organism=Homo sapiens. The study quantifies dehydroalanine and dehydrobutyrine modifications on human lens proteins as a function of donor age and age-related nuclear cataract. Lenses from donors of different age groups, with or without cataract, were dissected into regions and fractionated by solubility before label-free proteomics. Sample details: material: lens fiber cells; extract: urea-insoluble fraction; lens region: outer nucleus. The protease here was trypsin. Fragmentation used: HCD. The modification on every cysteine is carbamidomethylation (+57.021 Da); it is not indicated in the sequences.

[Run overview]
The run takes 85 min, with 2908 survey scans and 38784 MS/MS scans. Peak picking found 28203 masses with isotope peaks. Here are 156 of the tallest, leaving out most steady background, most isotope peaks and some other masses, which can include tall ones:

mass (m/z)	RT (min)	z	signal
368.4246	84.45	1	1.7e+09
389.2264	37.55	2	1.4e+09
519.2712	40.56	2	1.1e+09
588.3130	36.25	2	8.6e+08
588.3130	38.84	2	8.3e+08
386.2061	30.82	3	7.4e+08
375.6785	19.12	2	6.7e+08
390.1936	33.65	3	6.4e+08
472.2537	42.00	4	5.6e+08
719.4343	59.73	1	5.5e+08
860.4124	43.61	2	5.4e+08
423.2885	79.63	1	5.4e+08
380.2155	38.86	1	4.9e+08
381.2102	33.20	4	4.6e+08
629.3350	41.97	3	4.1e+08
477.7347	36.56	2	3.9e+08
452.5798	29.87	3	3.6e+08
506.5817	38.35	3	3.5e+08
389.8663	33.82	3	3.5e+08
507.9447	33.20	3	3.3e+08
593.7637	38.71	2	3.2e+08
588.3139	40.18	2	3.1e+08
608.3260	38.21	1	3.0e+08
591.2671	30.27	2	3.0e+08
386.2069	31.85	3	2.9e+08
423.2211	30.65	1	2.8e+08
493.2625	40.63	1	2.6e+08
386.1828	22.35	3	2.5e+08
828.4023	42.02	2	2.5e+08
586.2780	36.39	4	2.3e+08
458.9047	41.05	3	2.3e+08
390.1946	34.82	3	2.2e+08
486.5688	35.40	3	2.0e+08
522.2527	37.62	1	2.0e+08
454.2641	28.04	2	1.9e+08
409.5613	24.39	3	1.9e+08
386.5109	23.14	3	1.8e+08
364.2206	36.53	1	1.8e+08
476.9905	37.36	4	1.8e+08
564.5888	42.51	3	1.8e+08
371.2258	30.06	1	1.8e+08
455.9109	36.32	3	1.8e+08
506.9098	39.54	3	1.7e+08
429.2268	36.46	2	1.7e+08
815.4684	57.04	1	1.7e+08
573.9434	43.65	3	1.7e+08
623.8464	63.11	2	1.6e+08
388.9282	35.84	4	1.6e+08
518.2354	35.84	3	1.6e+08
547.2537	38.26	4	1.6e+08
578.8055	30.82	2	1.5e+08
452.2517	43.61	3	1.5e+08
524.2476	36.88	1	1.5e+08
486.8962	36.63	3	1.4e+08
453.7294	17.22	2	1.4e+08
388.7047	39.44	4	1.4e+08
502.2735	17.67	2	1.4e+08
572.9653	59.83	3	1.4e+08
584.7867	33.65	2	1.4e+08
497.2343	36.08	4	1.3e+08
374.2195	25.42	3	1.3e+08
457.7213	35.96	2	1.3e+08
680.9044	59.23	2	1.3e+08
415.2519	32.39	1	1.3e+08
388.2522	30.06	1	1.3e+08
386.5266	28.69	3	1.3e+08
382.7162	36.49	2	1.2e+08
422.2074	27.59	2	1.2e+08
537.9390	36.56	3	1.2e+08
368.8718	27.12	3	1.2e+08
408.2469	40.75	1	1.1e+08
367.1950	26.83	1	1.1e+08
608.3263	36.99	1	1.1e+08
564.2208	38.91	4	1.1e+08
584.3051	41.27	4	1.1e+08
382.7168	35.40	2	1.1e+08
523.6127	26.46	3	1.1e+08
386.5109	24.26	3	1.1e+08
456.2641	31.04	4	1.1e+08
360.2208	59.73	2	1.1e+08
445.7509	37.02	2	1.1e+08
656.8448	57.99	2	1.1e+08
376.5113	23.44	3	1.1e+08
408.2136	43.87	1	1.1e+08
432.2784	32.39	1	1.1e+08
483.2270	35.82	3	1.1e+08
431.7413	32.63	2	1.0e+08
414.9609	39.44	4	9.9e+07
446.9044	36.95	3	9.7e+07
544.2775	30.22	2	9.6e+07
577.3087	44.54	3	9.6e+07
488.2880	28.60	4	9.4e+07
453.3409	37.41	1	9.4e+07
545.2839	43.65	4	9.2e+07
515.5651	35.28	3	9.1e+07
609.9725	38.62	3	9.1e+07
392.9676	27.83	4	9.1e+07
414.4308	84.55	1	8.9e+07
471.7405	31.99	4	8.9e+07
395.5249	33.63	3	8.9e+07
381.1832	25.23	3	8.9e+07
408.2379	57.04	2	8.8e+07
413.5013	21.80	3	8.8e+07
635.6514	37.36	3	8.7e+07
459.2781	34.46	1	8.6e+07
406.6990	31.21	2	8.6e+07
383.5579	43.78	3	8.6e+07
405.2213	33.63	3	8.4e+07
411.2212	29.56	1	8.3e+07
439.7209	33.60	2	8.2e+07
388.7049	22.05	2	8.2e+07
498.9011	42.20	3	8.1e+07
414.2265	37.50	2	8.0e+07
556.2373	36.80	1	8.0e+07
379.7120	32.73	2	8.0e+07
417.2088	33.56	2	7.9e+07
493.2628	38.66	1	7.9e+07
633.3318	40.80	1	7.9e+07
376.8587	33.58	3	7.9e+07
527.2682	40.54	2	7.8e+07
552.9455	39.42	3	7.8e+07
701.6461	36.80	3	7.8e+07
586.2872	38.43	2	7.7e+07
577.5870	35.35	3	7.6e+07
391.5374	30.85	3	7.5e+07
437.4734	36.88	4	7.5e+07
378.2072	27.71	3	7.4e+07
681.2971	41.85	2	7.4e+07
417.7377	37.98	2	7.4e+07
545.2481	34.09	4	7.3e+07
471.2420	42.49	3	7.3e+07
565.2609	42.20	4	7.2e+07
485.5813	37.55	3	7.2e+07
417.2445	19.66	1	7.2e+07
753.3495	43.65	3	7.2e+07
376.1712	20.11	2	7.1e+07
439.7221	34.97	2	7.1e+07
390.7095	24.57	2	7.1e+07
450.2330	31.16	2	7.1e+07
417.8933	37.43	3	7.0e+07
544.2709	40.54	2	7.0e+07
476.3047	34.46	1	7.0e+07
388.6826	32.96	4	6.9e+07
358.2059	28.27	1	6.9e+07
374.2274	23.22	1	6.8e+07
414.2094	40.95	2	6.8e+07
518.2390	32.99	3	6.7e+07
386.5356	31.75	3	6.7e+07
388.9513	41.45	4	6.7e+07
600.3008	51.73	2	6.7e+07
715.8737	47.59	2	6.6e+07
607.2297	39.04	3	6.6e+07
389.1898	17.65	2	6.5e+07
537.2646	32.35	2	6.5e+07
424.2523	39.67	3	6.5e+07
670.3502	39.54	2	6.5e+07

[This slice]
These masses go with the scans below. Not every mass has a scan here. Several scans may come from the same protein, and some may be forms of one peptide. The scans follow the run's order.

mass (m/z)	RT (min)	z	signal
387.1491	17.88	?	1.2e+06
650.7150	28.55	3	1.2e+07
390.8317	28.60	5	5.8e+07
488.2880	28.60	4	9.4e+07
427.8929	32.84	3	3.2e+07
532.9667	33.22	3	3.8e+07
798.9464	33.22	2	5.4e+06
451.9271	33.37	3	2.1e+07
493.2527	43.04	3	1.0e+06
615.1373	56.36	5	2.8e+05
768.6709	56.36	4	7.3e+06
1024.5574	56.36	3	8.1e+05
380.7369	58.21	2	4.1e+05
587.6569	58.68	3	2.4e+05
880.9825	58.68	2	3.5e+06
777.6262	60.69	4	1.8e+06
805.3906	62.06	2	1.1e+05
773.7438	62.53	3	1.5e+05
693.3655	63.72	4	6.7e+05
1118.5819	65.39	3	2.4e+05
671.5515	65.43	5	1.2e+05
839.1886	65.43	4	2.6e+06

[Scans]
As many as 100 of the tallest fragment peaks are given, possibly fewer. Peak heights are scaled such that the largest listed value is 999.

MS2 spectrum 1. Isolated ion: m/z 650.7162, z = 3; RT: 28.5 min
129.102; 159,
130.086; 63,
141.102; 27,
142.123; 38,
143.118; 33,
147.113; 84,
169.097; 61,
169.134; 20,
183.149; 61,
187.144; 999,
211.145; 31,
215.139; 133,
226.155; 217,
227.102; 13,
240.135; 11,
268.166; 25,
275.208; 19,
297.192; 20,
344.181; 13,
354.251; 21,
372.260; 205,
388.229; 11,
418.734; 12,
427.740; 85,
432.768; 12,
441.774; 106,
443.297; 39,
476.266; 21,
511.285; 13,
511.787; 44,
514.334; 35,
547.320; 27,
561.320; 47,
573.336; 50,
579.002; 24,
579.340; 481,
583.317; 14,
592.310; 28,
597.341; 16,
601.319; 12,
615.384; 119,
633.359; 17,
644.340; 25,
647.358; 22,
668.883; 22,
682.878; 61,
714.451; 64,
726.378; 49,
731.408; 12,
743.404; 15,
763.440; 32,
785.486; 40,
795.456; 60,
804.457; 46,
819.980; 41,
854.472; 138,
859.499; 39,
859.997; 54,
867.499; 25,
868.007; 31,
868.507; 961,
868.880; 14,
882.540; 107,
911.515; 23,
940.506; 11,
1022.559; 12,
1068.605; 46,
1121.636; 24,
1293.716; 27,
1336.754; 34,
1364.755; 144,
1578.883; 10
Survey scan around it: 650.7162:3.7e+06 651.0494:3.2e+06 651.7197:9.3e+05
Peptide call: TIPITREEKPAVTAAPKK
Certainty: 99%
Fragment ions:
| m/z | ion |
|---|---|
| 187.144 | a2 |
| 868.507 | y16++ |
| 579.340 | y16+++ |
| 226.155 | int(KP) |
| 372.260 | y3 |
| 129.102 | y1-H2O |
| 215.139 | b2 |
| 615.384 | y6 |
| 882.540 | y9 |
| 441.774 | y9++ |
| 147.113 | y1 |
| 714.451 | y7 |
| 130.086 | y1-NH3 |
| 183.149 | int(IP-CO) |
| 169.097 | int(PA) |
| 859.997 | y16-NH3++ |
| 726.378 | int(PITREE) |
| 1068.605 | b9 |
| 819.980 | y15++ |
| 785.486 | y8 |
| 859.499 | y16-H2O++ |
| 443.297 | y4 |
| 514.334 | y5 |
| 763.440 | y14++ |
| 211.145 | int(IP) |
| 141.102 | int(PA-CO) |
| 268.166 | int(PAV) |
| 354.251 | y3-H2O |
| 297.192 | int(KPA) |
| 275.208 | y2 |
| 511.285 | int(PAVTAA) |
| 432.768 | y9-H2O++ |
| 940.506 | b8 |
| 240.135 | int(AAP) |
| 1578.883 | b15 |

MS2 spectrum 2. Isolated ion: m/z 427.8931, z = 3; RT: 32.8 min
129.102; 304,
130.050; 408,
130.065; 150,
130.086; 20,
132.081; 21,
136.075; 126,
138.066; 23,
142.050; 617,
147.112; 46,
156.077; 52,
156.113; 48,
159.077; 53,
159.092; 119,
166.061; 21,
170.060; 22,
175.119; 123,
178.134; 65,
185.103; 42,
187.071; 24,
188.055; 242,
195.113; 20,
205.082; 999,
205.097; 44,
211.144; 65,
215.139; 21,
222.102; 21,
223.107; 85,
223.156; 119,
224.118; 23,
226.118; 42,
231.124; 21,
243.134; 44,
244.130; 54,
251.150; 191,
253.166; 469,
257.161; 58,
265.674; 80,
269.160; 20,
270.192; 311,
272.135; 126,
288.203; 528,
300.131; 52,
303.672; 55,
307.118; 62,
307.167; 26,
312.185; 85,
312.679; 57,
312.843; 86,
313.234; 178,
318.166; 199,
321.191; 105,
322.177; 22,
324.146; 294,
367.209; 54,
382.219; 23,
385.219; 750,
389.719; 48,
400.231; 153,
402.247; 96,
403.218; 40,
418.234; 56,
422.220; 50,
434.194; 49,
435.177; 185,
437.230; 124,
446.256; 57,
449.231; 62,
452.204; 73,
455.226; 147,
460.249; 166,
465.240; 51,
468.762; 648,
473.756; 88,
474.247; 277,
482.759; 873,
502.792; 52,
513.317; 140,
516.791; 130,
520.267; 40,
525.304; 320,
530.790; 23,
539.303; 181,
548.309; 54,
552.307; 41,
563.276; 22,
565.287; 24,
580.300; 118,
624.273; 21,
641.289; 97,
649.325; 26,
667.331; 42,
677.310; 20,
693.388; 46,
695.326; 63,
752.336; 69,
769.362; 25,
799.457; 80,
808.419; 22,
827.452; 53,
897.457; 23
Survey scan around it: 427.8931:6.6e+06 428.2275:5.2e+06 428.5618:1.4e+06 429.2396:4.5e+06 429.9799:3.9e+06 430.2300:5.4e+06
Peptide call: not identified

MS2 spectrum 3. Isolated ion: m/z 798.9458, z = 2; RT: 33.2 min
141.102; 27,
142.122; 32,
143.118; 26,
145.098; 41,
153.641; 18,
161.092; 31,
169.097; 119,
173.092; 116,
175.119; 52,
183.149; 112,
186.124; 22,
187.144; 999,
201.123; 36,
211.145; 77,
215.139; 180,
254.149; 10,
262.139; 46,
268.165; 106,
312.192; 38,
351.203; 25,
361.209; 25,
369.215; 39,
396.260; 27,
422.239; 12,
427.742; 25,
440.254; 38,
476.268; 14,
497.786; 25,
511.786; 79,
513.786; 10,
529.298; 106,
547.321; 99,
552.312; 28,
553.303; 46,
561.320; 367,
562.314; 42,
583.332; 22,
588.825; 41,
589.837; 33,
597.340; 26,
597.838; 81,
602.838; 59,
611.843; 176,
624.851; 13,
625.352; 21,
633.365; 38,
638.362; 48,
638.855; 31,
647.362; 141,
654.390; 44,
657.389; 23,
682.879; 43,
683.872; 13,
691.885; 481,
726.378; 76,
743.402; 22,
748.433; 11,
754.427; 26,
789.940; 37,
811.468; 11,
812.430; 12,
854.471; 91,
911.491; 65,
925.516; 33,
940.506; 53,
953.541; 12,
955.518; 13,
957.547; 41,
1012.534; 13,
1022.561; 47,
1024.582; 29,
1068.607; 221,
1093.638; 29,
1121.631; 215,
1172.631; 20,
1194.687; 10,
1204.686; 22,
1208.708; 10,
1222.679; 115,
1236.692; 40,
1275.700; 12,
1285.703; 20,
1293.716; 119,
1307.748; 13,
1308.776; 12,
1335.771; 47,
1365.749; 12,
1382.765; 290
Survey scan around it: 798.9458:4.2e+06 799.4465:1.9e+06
Against scan 1, the neutral mass is about 353.25 Da lighter. Recurring here: that scan's b2, b8 and b9. Shifted by that mass, divided by the ion's charge: scan 1's y6 to 262.139 (y3 here), y7 to 361.209 (y4 here), y9 to 529.298 (y6 here), y16++ to 691.885 (y13++ here).
Peptide call: TIPITREEKPAVTAA
Certainty: 99%
Fragment ions:
| m/z | ion |
|---|---|
| 187.144 | a2 |
| 691.885 | y13++ |
| 1382.765 | y13 |
| 1068.607 | b9 |
| 215.139 | b2 |
| 169.097 | int(PA) |
| 173.092 | int(TA) |
| 183.149 | int(IP-CO) |
| 529.298 | y6 |
| 268.165 | int(PAV) |
| 211.145 | int(IP) |
| 726.378 | int(PITREE) |
| 940.506 | b8 |
| 1335.771 | b12 |
| 262.139 | y3 |
| 682.879 | y13-H2O++ |
| 145.098 | int(TA-CO) |
| 1236.692 | b11 |
| 369.215 | int(PAVT) |
| 440.254 | int(PAVTA) |
| 312.192 | b3 |
| 789.940 | precursor-H2O++ |
| 201.123 | int(VT) |
| 161.092 | y2 |
| 141.102 | int(PA-CO) |
| 396.260 | int(KPAV) |
| 754.427 | b14++ |
| 361.209 | y4 |
| 657.389 | y7 |
| 583.332 | b10++ |
| 1285.703 | y12 |
| 1172.631 | y11 |
| 1365.749 | y13-NH3 |
| 811.468 | b7 |
| 748.433 | y14++ |

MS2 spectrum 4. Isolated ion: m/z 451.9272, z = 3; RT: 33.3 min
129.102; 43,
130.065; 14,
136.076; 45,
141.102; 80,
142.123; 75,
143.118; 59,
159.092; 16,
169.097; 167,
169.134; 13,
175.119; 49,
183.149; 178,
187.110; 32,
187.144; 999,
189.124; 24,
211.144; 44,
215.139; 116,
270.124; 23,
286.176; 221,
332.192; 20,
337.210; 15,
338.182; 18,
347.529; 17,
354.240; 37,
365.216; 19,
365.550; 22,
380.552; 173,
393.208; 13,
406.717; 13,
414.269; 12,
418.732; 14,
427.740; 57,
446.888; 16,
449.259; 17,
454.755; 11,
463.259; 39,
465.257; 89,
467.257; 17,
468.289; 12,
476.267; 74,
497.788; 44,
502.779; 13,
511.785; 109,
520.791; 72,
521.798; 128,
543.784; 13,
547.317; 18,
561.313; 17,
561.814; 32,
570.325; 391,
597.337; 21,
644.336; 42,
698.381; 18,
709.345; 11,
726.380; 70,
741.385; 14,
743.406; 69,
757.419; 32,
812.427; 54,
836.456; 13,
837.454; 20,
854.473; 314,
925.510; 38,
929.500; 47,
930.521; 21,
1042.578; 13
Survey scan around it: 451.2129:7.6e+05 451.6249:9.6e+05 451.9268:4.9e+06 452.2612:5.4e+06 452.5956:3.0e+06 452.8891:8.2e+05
Against scan 3, this peptide measures about 243.12 Da lighter. Shared peaks include scan 3's b2. Shifted by that mass, divided by the ion's charge: that scan's y6 to 286.176 (y3 here), y7 to 414.269 (y4 here), y11 to 929.500 (y8 here), y13++ to 570.325 (y10++ here).
Peptide call: TIPITREEKPAV
Certainty: 99%
Fragment ions:
| m/z | ion |
|---|---|
| 187.144 | a2 |
| 570.325 | y10++ |
| 286.176 | y3 |
| 183.149 | int(IP-CO) |
| 380.552 | y10+++ |
| 169.097 | int(PA) |
| 521.798 | y9++ |
| 215.139 | b2 |
| 465.257 | y8++ |
| 141.102 | int(PA-CO) |
| 726.380 | int(PITREE) |
| 929.500 | y8 |
| 211.144 | int(IP) |
| 561.814 | y10-NH3++ |
| 189.124 | y2 |
| 597.337 | int(PITRE) |
| 561.313 | y10-H2O++ |
| 468.289 | int(PITR) |
| 414.269 | y4 |

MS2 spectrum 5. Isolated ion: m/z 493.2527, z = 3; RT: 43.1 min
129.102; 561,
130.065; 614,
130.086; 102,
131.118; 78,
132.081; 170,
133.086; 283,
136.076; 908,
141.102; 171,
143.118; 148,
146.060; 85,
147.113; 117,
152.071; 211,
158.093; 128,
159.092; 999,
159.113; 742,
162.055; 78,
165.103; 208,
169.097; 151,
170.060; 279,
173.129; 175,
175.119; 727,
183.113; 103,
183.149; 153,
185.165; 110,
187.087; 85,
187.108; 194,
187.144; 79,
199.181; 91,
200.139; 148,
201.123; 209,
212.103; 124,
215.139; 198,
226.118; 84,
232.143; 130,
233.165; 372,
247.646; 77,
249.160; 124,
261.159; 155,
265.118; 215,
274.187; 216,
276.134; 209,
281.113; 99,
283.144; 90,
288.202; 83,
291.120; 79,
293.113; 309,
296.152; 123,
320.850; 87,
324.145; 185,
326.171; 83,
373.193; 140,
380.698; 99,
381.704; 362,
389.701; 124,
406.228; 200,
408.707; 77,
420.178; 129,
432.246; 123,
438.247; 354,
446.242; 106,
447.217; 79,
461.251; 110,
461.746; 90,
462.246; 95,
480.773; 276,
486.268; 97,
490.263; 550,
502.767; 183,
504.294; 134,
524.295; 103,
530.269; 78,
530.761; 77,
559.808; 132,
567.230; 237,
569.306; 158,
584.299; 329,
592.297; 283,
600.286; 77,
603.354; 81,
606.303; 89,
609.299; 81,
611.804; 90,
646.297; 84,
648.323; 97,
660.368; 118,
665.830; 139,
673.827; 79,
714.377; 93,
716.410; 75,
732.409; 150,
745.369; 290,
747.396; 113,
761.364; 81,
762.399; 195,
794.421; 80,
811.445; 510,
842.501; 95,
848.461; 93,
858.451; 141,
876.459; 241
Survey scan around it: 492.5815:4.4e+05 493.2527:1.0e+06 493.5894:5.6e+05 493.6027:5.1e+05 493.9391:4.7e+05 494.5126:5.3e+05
Peptide call: not identified

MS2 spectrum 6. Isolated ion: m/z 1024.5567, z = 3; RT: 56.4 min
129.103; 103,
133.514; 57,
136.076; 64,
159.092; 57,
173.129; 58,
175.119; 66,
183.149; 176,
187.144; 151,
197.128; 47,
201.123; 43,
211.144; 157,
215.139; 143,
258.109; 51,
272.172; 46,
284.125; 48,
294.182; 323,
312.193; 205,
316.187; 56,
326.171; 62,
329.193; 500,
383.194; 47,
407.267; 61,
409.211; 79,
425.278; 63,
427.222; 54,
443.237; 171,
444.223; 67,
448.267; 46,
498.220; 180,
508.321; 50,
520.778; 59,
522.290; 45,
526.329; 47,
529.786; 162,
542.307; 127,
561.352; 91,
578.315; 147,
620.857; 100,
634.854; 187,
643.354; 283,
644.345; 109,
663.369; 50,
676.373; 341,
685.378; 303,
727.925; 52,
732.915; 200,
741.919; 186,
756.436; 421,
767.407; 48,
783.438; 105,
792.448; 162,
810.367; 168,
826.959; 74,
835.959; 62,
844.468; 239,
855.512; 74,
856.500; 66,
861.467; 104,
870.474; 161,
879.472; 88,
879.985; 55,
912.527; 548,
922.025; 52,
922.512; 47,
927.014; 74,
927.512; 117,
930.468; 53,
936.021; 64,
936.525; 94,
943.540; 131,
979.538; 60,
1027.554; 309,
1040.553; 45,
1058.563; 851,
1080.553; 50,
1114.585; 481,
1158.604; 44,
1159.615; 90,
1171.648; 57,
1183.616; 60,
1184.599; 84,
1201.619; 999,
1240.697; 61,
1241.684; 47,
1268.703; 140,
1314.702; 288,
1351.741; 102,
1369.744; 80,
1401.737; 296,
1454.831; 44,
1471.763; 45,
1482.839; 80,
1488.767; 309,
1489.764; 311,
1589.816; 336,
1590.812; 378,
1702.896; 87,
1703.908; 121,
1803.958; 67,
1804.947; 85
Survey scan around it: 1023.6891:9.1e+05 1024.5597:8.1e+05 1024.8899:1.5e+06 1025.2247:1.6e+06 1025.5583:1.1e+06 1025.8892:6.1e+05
Peptide call: KYRIPADVDPLTITSSLSSDGVLTVNGPR
Certainty: 99%
Fragment ions:
| m/z | ion |
|---|---|
| 1201.619 | y12 |
| 1058.563 | b9 |
| 912.527 | y9 |
| 329.193 | y3 |
| 1114.585 | y11 |
| 756.436 | y7 |
| 1590.812 | y16 iso1 |
| 676.373 | b12-H2O++ |
| 1589.816 | y16 |
| 294.182 | int(PLT-H2O) |
| 1489.764 | y15 iso1 |
| 1027.554 | y10 |
| 1488.767 | y15 |
| 685.378 | b12++ |
| 1401.737 | y14 |
| 1314.702 | y13 |
| 643.354 | y6 |
| 844.468 | b7 |
| 312.193 | int(PLT) |
| 732.915 | b13-H2O++ |
| 634.854 | b11++ |
| 741.919 | b13++ |
| 498.220 | int(PADVD) |
| 183.149 | int(IP-CO) |
| 443.237 | y4 |
| 792.448 | b14++ |
| 529.786 | b9++ |
| 870.474 | b16-H2O++ |
| 211.144 | int(IP) |
| 187.144 | int(LT-CO) |
| 578.315 | b10++ |
| 215.139 | int(LT) |
| 1268.703 | b11 |
| 943.540 | b8 |
| 542.307 | y5 |
| 1703.908 | y17 iso1 |
| 927.512 | b17-NH3++ |
| 783.438 | b14-H2O++ |
| 1351.741 | b12-H2O |
| 936.525 | b17++ iso1 |
| 561.352 | b4 |
| 879.472 | b16++ |
| 1702.896 | y17 |
| 1804.947 | y18 iso1 |
| 1184.599 | y12-NH3 |
| 1482.839 | b13 |
| 1369.744 | b12 |
| 826.959 | b15-H2O++ |
| 927.014 | b17-H2O++ |
| 855.512 | y8 |
| 1803.958 | y18 |
| 175.119 | y1 |
| 136.076 | imm(Y) |
| 936.021 | b17++ |
| 425.278 | int(PLTI) |
| 835.959 | b15++ |
| 326.171 | int(DPL) |
| 979.538 | b18++ |
| 1183.616 | y12-H2O |
| 520.778 | b9-H2O++ |
| 173.129 | int(SL-CO) |
| 316.187 | int(TIT) |
| 427.222 | int(DPLT) |
| 284.125 | int(PAD) |
| 383.194 | int(PADV) |
| 197.128 | int(LT-H2O) |
| 272.172 | y2 |
| 448.267 | b3 |
| 1040.553 | b9-H2O |
| 1158.604 | b22++ |
| 1454.831 | a13 |
| 201.123 | int(SL) |

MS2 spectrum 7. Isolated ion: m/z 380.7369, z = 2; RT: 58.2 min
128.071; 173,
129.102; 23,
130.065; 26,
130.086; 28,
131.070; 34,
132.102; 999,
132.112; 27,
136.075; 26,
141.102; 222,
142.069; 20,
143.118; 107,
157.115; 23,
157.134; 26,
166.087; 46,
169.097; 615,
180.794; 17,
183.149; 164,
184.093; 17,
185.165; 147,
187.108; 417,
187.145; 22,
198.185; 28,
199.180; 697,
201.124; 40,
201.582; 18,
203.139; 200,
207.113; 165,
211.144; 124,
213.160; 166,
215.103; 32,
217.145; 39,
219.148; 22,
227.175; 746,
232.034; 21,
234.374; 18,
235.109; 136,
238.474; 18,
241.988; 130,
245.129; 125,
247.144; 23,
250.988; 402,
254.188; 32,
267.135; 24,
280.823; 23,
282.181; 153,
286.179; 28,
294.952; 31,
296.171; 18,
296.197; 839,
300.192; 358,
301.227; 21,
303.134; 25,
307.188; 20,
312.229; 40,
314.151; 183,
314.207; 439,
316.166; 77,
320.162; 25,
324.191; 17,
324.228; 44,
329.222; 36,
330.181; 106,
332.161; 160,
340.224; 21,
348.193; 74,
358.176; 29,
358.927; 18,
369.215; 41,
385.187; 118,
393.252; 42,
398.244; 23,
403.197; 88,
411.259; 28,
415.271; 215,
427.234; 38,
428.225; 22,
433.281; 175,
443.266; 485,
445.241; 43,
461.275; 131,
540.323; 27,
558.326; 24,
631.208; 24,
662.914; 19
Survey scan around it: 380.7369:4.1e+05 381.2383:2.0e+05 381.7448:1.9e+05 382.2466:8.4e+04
Peptide call: TVLMIAI
Certainty: 60%
Fragment ions:
| m/z | ion |
|---|---|
| 132.102 | y1 |
| 296.197 | b3-H2O |
| 314.207 | b3 |
| 203.139 | y2 |
| 445.241 | b4 |
| 201.124 | b2 |
| 427.234 | b4-H2O |
| 540.323 | b5-H2O |
| 558.326 | b5 |

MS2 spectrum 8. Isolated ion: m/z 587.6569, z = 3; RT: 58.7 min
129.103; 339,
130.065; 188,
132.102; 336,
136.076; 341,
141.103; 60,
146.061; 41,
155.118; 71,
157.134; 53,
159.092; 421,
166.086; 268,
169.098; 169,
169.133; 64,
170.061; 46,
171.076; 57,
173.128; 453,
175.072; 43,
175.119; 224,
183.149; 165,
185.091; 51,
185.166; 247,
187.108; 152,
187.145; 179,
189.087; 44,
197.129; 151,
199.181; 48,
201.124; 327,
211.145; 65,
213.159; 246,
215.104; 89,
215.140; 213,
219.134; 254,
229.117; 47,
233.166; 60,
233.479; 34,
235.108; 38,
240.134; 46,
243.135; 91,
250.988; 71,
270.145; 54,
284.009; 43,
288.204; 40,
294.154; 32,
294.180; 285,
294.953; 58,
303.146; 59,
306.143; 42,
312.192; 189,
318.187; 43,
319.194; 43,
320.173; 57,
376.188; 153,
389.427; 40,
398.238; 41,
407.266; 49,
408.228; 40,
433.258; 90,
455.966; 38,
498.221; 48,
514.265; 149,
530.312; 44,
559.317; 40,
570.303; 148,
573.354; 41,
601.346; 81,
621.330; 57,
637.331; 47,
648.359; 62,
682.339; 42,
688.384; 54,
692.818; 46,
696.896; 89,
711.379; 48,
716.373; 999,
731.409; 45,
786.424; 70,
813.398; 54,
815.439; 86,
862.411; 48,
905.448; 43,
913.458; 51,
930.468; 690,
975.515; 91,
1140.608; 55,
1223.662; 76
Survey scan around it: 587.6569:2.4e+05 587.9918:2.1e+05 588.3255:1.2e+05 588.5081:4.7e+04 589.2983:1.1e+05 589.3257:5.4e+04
Peptide call: YRIPADVDPLTITSSL
Certainty: 99%
Fragment ions:
| m/z | ion |
|---|---|
| 716.373 | b6 |
| 930.468 | b8 |
| 136.076 | imm(Y) |
| 132.102 | y1 |
| 201.124 | y2-H2O |
| 294.180 | int(PLT-H2O) |
| 219.134 | y2 |
| 312.192 | int(PLT) |
| 514.265 | b9++ |
| 433.258 | b3 |
| 815.439 | b7 |
| 601.346 | b5 |
| 303.146 | b2-NH3 |
| 621.330 | b11++ |
| 320.173 | b2 |
| 1140.608 | b10 |
| 498.221 | int(PADVD) |
| 530.312 | b4 |
| 573.354 | a5 |
| 408.228 | b7++ |

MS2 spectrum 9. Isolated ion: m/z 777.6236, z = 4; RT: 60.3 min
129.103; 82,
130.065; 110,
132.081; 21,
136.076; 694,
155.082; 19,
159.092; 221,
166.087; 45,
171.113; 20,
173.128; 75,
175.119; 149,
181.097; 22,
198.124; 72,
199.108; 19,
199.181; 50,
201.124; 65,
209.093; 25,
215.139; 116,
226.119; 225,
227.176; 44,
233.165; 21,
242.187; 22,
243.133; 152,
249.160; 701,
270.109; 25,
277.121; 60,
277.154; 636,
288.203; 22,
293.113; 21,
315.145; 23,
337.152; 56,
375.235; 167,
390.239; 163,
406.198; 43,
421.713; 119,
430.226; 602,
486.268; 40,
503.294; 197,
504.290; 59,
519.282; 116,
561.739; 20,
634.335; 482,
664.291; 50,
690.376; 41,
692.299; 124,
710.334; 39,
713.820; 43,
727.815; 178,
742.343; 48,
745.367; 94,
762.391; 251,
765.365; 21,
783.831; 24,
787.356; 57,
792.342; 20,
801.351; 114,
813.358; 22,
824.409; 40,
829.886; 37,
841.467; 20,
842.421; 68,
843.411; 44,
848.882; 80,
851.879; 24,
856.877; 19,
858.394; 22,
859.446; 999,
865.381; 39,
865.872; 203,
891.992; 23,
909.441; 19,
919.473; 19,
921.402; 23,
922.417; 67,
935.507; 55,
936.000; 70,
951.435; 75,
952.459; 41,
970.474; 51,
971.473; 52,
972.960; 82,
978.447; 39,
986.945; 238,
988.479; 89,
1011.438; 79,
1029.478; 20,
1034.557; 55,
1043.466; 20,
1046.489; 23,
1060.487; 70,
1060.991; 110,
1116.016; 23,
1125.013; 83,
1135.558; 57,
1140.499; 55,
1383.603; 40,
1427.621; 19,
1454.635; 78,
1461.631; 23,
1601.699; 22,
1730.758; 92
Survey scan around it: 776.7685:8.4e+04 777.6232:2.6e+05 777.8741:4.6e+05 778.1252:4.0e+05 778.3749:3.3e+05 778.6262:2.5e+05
Peptide call: unidentified

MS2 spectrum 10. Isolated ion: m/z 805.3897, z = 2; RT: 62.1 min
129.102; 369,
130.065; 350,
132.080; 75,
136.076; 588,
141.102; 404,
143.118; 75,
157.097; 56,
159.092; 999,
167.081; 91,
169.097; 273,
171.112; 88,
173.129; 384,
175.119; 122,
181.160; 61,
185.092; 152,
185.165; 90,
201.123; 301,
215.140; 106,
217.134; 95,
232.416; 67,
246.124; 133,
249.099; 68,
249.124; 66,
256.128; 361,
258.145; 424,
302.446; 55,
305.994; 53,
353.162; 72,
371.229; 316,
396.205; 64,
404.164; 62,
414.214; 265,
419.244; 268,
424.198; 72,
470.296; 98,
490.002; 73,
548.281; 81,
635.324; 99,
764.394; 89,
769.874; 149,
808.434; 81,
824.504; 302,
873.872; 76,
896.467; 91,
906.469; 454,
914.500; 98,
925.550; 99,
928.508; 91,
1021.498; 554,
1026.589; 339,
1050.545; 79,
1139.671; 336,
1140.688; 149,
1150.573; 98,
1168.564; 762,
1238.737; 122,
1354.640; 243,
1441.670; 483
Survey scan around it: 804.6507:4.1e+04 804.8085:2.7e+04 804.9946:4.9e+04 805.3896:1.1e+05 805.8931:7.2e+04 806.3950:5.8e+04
Peptide call: APSWFDTGLSEMRL
Certainty: 99%
Fragment ions:
| m/z | ion |
|---|---|
| 159.092 | imm(W) |
| 1168.564 | y10 |
| 1021.498 | y9 |
| 1441.670 | y12 |
| 906.469 | y8 |
| 258.145 | int(GLS) |
| 141.102 | a2 |
| 173.129 | int(LS-CO) |
| 256.128 | b3 |
| 201.123 | int(LS) |
| 169.097 | b2 |
| 419.244 | y3 |
| 1354.640 | y11 |
| 185.092 | int(PS) |
| 769.874 | y13++ |
| 635.324 | y5 |
| 167.081 | int(PS-H2O) |
| 171.112 | int(GL) |
| 548.281 | y4 |
| 143.118 | int(GL-CO) |
| 424.198 | b4-H2O |
| 157.097 | int(PS-CO) |

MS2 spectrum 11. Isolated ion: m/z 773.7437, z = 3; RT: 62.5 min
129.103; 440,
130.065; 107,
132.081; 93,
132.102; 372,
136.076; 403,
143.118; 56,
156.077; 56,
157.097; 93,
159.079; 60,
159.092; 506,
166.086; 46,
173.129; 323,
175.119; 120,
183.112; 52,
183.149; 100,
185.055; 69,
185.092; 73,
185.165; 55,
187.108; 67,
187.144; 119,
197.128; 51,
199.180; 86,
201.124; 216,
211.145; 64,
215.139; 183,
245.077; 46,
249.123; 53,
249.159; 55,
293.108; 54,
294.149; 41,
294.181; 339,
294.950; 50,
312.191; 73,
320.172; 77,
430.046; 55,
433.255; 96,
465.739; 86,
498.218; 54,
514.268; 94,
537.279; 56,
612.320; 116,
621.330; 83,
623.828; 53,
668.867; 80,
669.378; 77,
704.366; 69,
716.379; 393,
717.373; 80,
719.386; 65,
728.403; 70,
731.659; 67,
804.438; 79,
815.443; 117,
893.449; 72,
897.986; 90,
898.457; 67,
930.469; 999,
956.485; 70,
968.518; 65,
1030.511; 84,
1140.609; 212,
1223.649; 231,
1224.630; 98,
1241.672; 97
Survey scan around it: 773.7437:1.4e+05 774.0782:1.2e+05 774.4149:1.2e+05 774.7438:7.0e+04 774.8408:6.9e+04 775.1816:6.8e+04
Relative to scan 8, the neutral mass is about 558.26 Da heavier. The peaks in common include that scan's b3, b6, b7, b8, b9++, b10, b11++ and y1.
Peptide call: YRIPADVDPLTITSSLSSDGVL
Certainty: 90%
Fragment ions:
| m/z | ion |
|---|---|
| 930.469 | b8 |
| 129.103 | int(GV-CO) |
| 136.076 | imm(Y) |
| 716.379 | b6 |
| 132.102 | y1 |
| 294.181 | int(PLT-H2O) |
| 173.129 | int(SL-CO) |
| 1223.649 | b11-H2O |
| 201.124 | int(SL) |
| 1140.609 | b10 |
| 215.139 | int(LT) |
| 187.144 | int(LT-CO) |
| 815.443 | b7 |
| 612.320 | b11-H2O++ |
| 183.149 | int(IP-CO) |
| 1224.630 | b11-NH3 |
| 1241.672 | b11 |
| 433.255 | b3 |
| 514.268 | b9++ |
| 157.097 | int(GV) |
| 465.739 | b8++ |
| 621.330 | b11++ |
| 668.867 | b12-H2O++ |
| 320.172 | b2 |
| 312.191 | int(PLT) |
| 728.403 | b13++ |
| 719.386 | b13-H2O++ |
| 211.145 | int(IP) |
| 498.218 | int(PADVD) |
| 183.112 | int(SL-H2O) |
| 197.128 | int(LT-H2O) |

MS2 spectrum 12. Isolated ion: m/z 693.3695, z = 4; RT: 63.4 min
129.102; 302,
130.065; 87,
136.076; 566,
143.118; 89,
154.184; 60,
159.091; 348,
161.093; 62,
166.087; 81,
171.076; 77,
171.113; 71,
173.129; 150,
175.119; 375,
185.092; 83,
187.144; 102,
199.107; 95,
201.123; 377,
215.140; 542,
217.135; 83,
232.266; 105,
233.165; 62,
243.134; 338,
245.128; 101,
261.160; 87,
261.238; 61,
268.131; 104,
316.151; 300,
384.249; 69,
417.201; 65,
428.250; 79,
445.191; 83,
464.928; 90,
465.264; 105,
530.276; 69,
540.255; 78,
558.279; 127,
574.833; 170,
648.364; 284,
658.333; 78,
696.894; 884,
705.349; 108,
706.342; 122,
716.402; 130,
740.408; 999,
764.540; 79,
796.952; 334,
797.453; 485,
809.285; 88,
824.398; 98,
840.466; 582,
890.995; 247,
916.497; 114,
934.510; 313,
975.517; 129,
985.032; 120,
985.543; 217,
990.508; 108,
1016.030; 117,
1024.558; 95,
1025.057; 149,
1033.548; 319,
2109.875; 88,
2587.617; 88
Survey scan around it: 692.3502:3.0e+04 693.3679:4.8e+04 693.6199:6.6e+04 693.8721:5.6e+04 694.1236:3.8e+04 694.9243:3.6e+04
Peptide call: LESDLFPTSTSLSPFYLRPPSFLR
Certainty: 99%
Fragment ions:
| m/z | ion |
|---|---|
| 740.408 | y12++ |
| 696.894 | y11++ |
| 840.466 | y14++ |
| 136.076 | imm(Y) |
| 215.140 | a2 |
| 797.453 | y13++ iso1 |
| 201.123 | int(SL) |
| 175.119 | y1 |
| 243.134 | b2 |
| 796.952 | y13++ |
| 1033.548 | y18++ |
| 934.510 | y16++ |
| 316.151 | int(SDL) |
| 648.364 | y10++ |
| 890.995 | y15++ |
| 574.833 | y9++ |
| 173.129 | int(SL-CO) |
| 1025.057 | y18-NH3++ |
| 716.402 | y6 |
| 558.279 | b5 |
| 985.032 | y17++ |
| 705.349 | b6 |
| 465.264 | y11+++ iso1 |
| 245.128 | int(FP) |
| 1024.558 | y18-H2O++ |
| 199.107 | int(PT) |
| 464.928 | y11+++ |
| 261.160 | int(LF) |
| 185.092 | int(SP) |
| 445.191 | b4 |
| 217.135 | int(FP-CO) |
| 428.250 | y7-NH3++ |
| 171.113 | int(PT-CO) |
| 417.201 | a4 |
| 233.165 | int(LF-CO) |

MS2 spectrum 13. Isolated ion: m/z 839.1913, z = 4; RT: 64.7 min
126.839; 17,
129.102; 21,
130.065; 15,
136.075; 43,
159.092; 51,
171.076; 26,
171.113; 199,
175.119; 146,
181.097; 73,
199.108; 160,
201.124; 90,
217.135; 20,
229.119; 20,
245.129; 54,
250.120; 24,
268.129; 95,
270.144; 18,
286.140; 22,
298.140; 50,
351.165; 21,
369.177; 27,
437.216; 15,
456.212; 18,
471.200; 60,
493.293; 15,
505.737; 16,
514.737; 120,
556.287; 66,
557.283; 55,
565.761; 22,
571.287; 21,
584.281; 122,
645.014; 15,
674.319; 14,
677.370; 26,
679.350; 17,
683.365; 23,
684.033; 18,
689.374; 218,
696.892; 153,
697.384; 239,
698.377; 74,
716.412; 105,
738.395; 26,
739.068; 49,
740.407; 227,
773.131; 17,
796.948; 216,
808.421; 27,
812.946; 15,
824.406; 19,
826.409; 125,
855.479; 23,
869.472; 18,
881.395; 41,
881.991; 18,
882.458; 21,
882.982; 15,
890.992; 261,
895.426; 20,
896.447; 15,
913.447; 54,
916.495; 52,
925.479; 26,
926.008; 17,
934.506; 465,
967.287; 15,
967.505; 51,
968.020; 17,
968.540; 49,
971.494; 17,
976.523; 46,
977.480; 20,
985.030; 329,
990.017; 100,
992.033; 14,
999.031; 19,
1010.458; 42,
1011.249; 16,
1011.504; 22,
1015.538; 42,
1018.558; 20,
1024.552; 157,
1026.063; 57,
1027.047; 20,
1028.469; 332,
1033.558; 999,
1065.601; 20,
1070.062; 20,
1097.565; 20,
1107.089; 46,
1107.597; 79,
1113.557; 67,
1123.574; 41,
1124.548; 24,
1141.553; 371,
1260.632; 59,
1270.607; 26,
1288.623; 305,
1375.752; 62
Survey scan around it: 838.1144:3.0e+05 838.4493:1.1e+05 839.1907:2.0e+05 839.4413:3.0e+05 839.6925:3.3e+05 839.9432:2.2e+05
Relative to scan 12, this peptide measures about 583.29 Da heavier. The peaks in common include that scan's y6, y11++, y12++, y13++, y15++, y16++, y17++ and y18++. Shifted by that mass: scan 12's b2 to 826.409 (b7 here), b4 to 1028.469 (b9 here), b5 to 1141.553 (b10 here), b6 to 1288.623 (b11 here).
Peptide call: FGEHLLESDLFPTSTSLSPFYLRPPSFLR
Certainty: 99%
Fragment ions:
| m/z | ion |
|---|---|
| 1033.558 | y18++ |
| 934.506 | y16++ |
| 1141.553 | b10 |
| 1028.469 | b9 |
| 985.030 | y17++ |
| 1288.623 | b11 |
| 890.992 | y15++ |
| 740.407 | y12++ |
| 689.374 | y18+++ |
| 796.948 | y13++ |
| 171.113 | int(PT-CO) |
| 199.108 | int(PT) |
| 1024.552 | y18-H2O++ |
| 696.892 | y11++ |
| 175.119 | y1 |
| 826.409 | b7 |
| 584.281 | b5 |
| 514.737 | b9++ |
| 716.412 | y6 |
| 268.129 | int(PTS-H2O) |
| 201.124 | int(SL) |
| 1107.597 | y19++ iso1 |
| 181.097 | int(PT-H2O) |
| 1113.557 | a10 |
| 556.287 | a5 |
| 1375.752 | y11-NH3 |
| 471.200 | b4 |
| 1260.632 | a11 |
| 245.129 | int(FP) |
| 913.447 | b8 |
| 976.523 | y17-NH3++ |
| 1107.089 | y19++ |
| 136.075 | imm(Y) |
| 1010.458 | b9-H2O |
| 1270.607 | b11-H2O |
| 738.395 | y19+++ |
| 855.479 | y7-NH3 |
| 286.140 | int(PTS) |
| 571.287 | b10++ |
| 217.135 | int(FP-CO) |
| 895.426 | b8-H2O |
| 229.119 | int(DL) |
| 881.991 | y15-H2O++ |
| 679.350 | b6-H2O |
| 505.737 | b9-H2O++ |
| 437.216 | int(GEHL) |

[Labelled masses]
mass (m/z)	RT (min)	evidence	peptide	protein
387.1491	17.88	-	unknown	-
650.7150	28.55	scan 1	TIPITREEKPAVTAAPKK	CRYAB
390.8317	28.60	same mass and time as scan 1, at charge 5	TIPITREEKPAVTAAPKK	CRYAB
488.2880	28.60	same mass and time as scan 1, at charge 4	TIPITREEKPAVTAAPKK	CRYAB
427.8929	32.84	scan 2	unknown	-
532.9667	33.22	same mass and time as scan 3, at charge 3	TIPITREEKPAVTAA	CRYAB
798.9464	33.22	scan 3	TIPITREEKPAVTAA	CRYAB
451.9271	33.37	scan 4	TIPITREEKPAV	CRYAB
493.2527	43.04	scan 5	unknown	-
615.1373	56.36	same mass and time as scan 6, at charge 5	KYRIPADVDPLTITSSLSSDGVLTVNGPR	CRYAB
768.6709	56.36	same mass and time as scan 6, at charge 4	KYRIPADVDPLTITSSLSSDGVLTVNGPR	CRYAB
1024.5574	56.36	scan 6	KYRIPADVDPLTITSSLSSDGVLTVNGPR	CRYAB
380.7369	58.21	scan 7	TVLMIAI (uncertain)	CSNK1G1 (or a close relative), if the peptide is right
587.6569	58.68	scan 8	YRIPADVDPLTITSSL	CRYAB
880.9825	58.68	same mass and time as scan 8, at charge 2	YRIPADVDPLTITSSL	CRYAB
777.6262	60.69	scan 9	unknown	-
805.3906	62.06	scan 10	APSWFDTGLSEMRL	CRYAB
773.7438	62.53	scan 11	YRIPADVDPLTITSSLSSDGVL	CRYAB
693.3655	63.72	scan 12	LESDLFPTSTSLSPFYLRPPSFLR	CRYAB
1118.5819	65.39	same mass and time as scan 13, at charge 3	FGEHLLESDLFPTSTSLSPFYLRPPSFLR	CRYAB
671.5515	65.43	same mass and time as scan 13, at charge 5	FGEHLLESDLFPTSTSLSPFYLRPPSFLR	CRYAB
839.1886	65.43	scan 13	FGEHLLESDLFPTSTSLSPFYLRPPSFLR	CRYAB

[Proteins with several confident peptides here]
- Scans 1, 3, 4, 6, 8, 10, 11, 12 and 13: 9 peptides of Alpha-crystallin B chain (CRYAB, P02511). These scans cover residues 28-70, 121-149 and 158-175 of its 175 residues.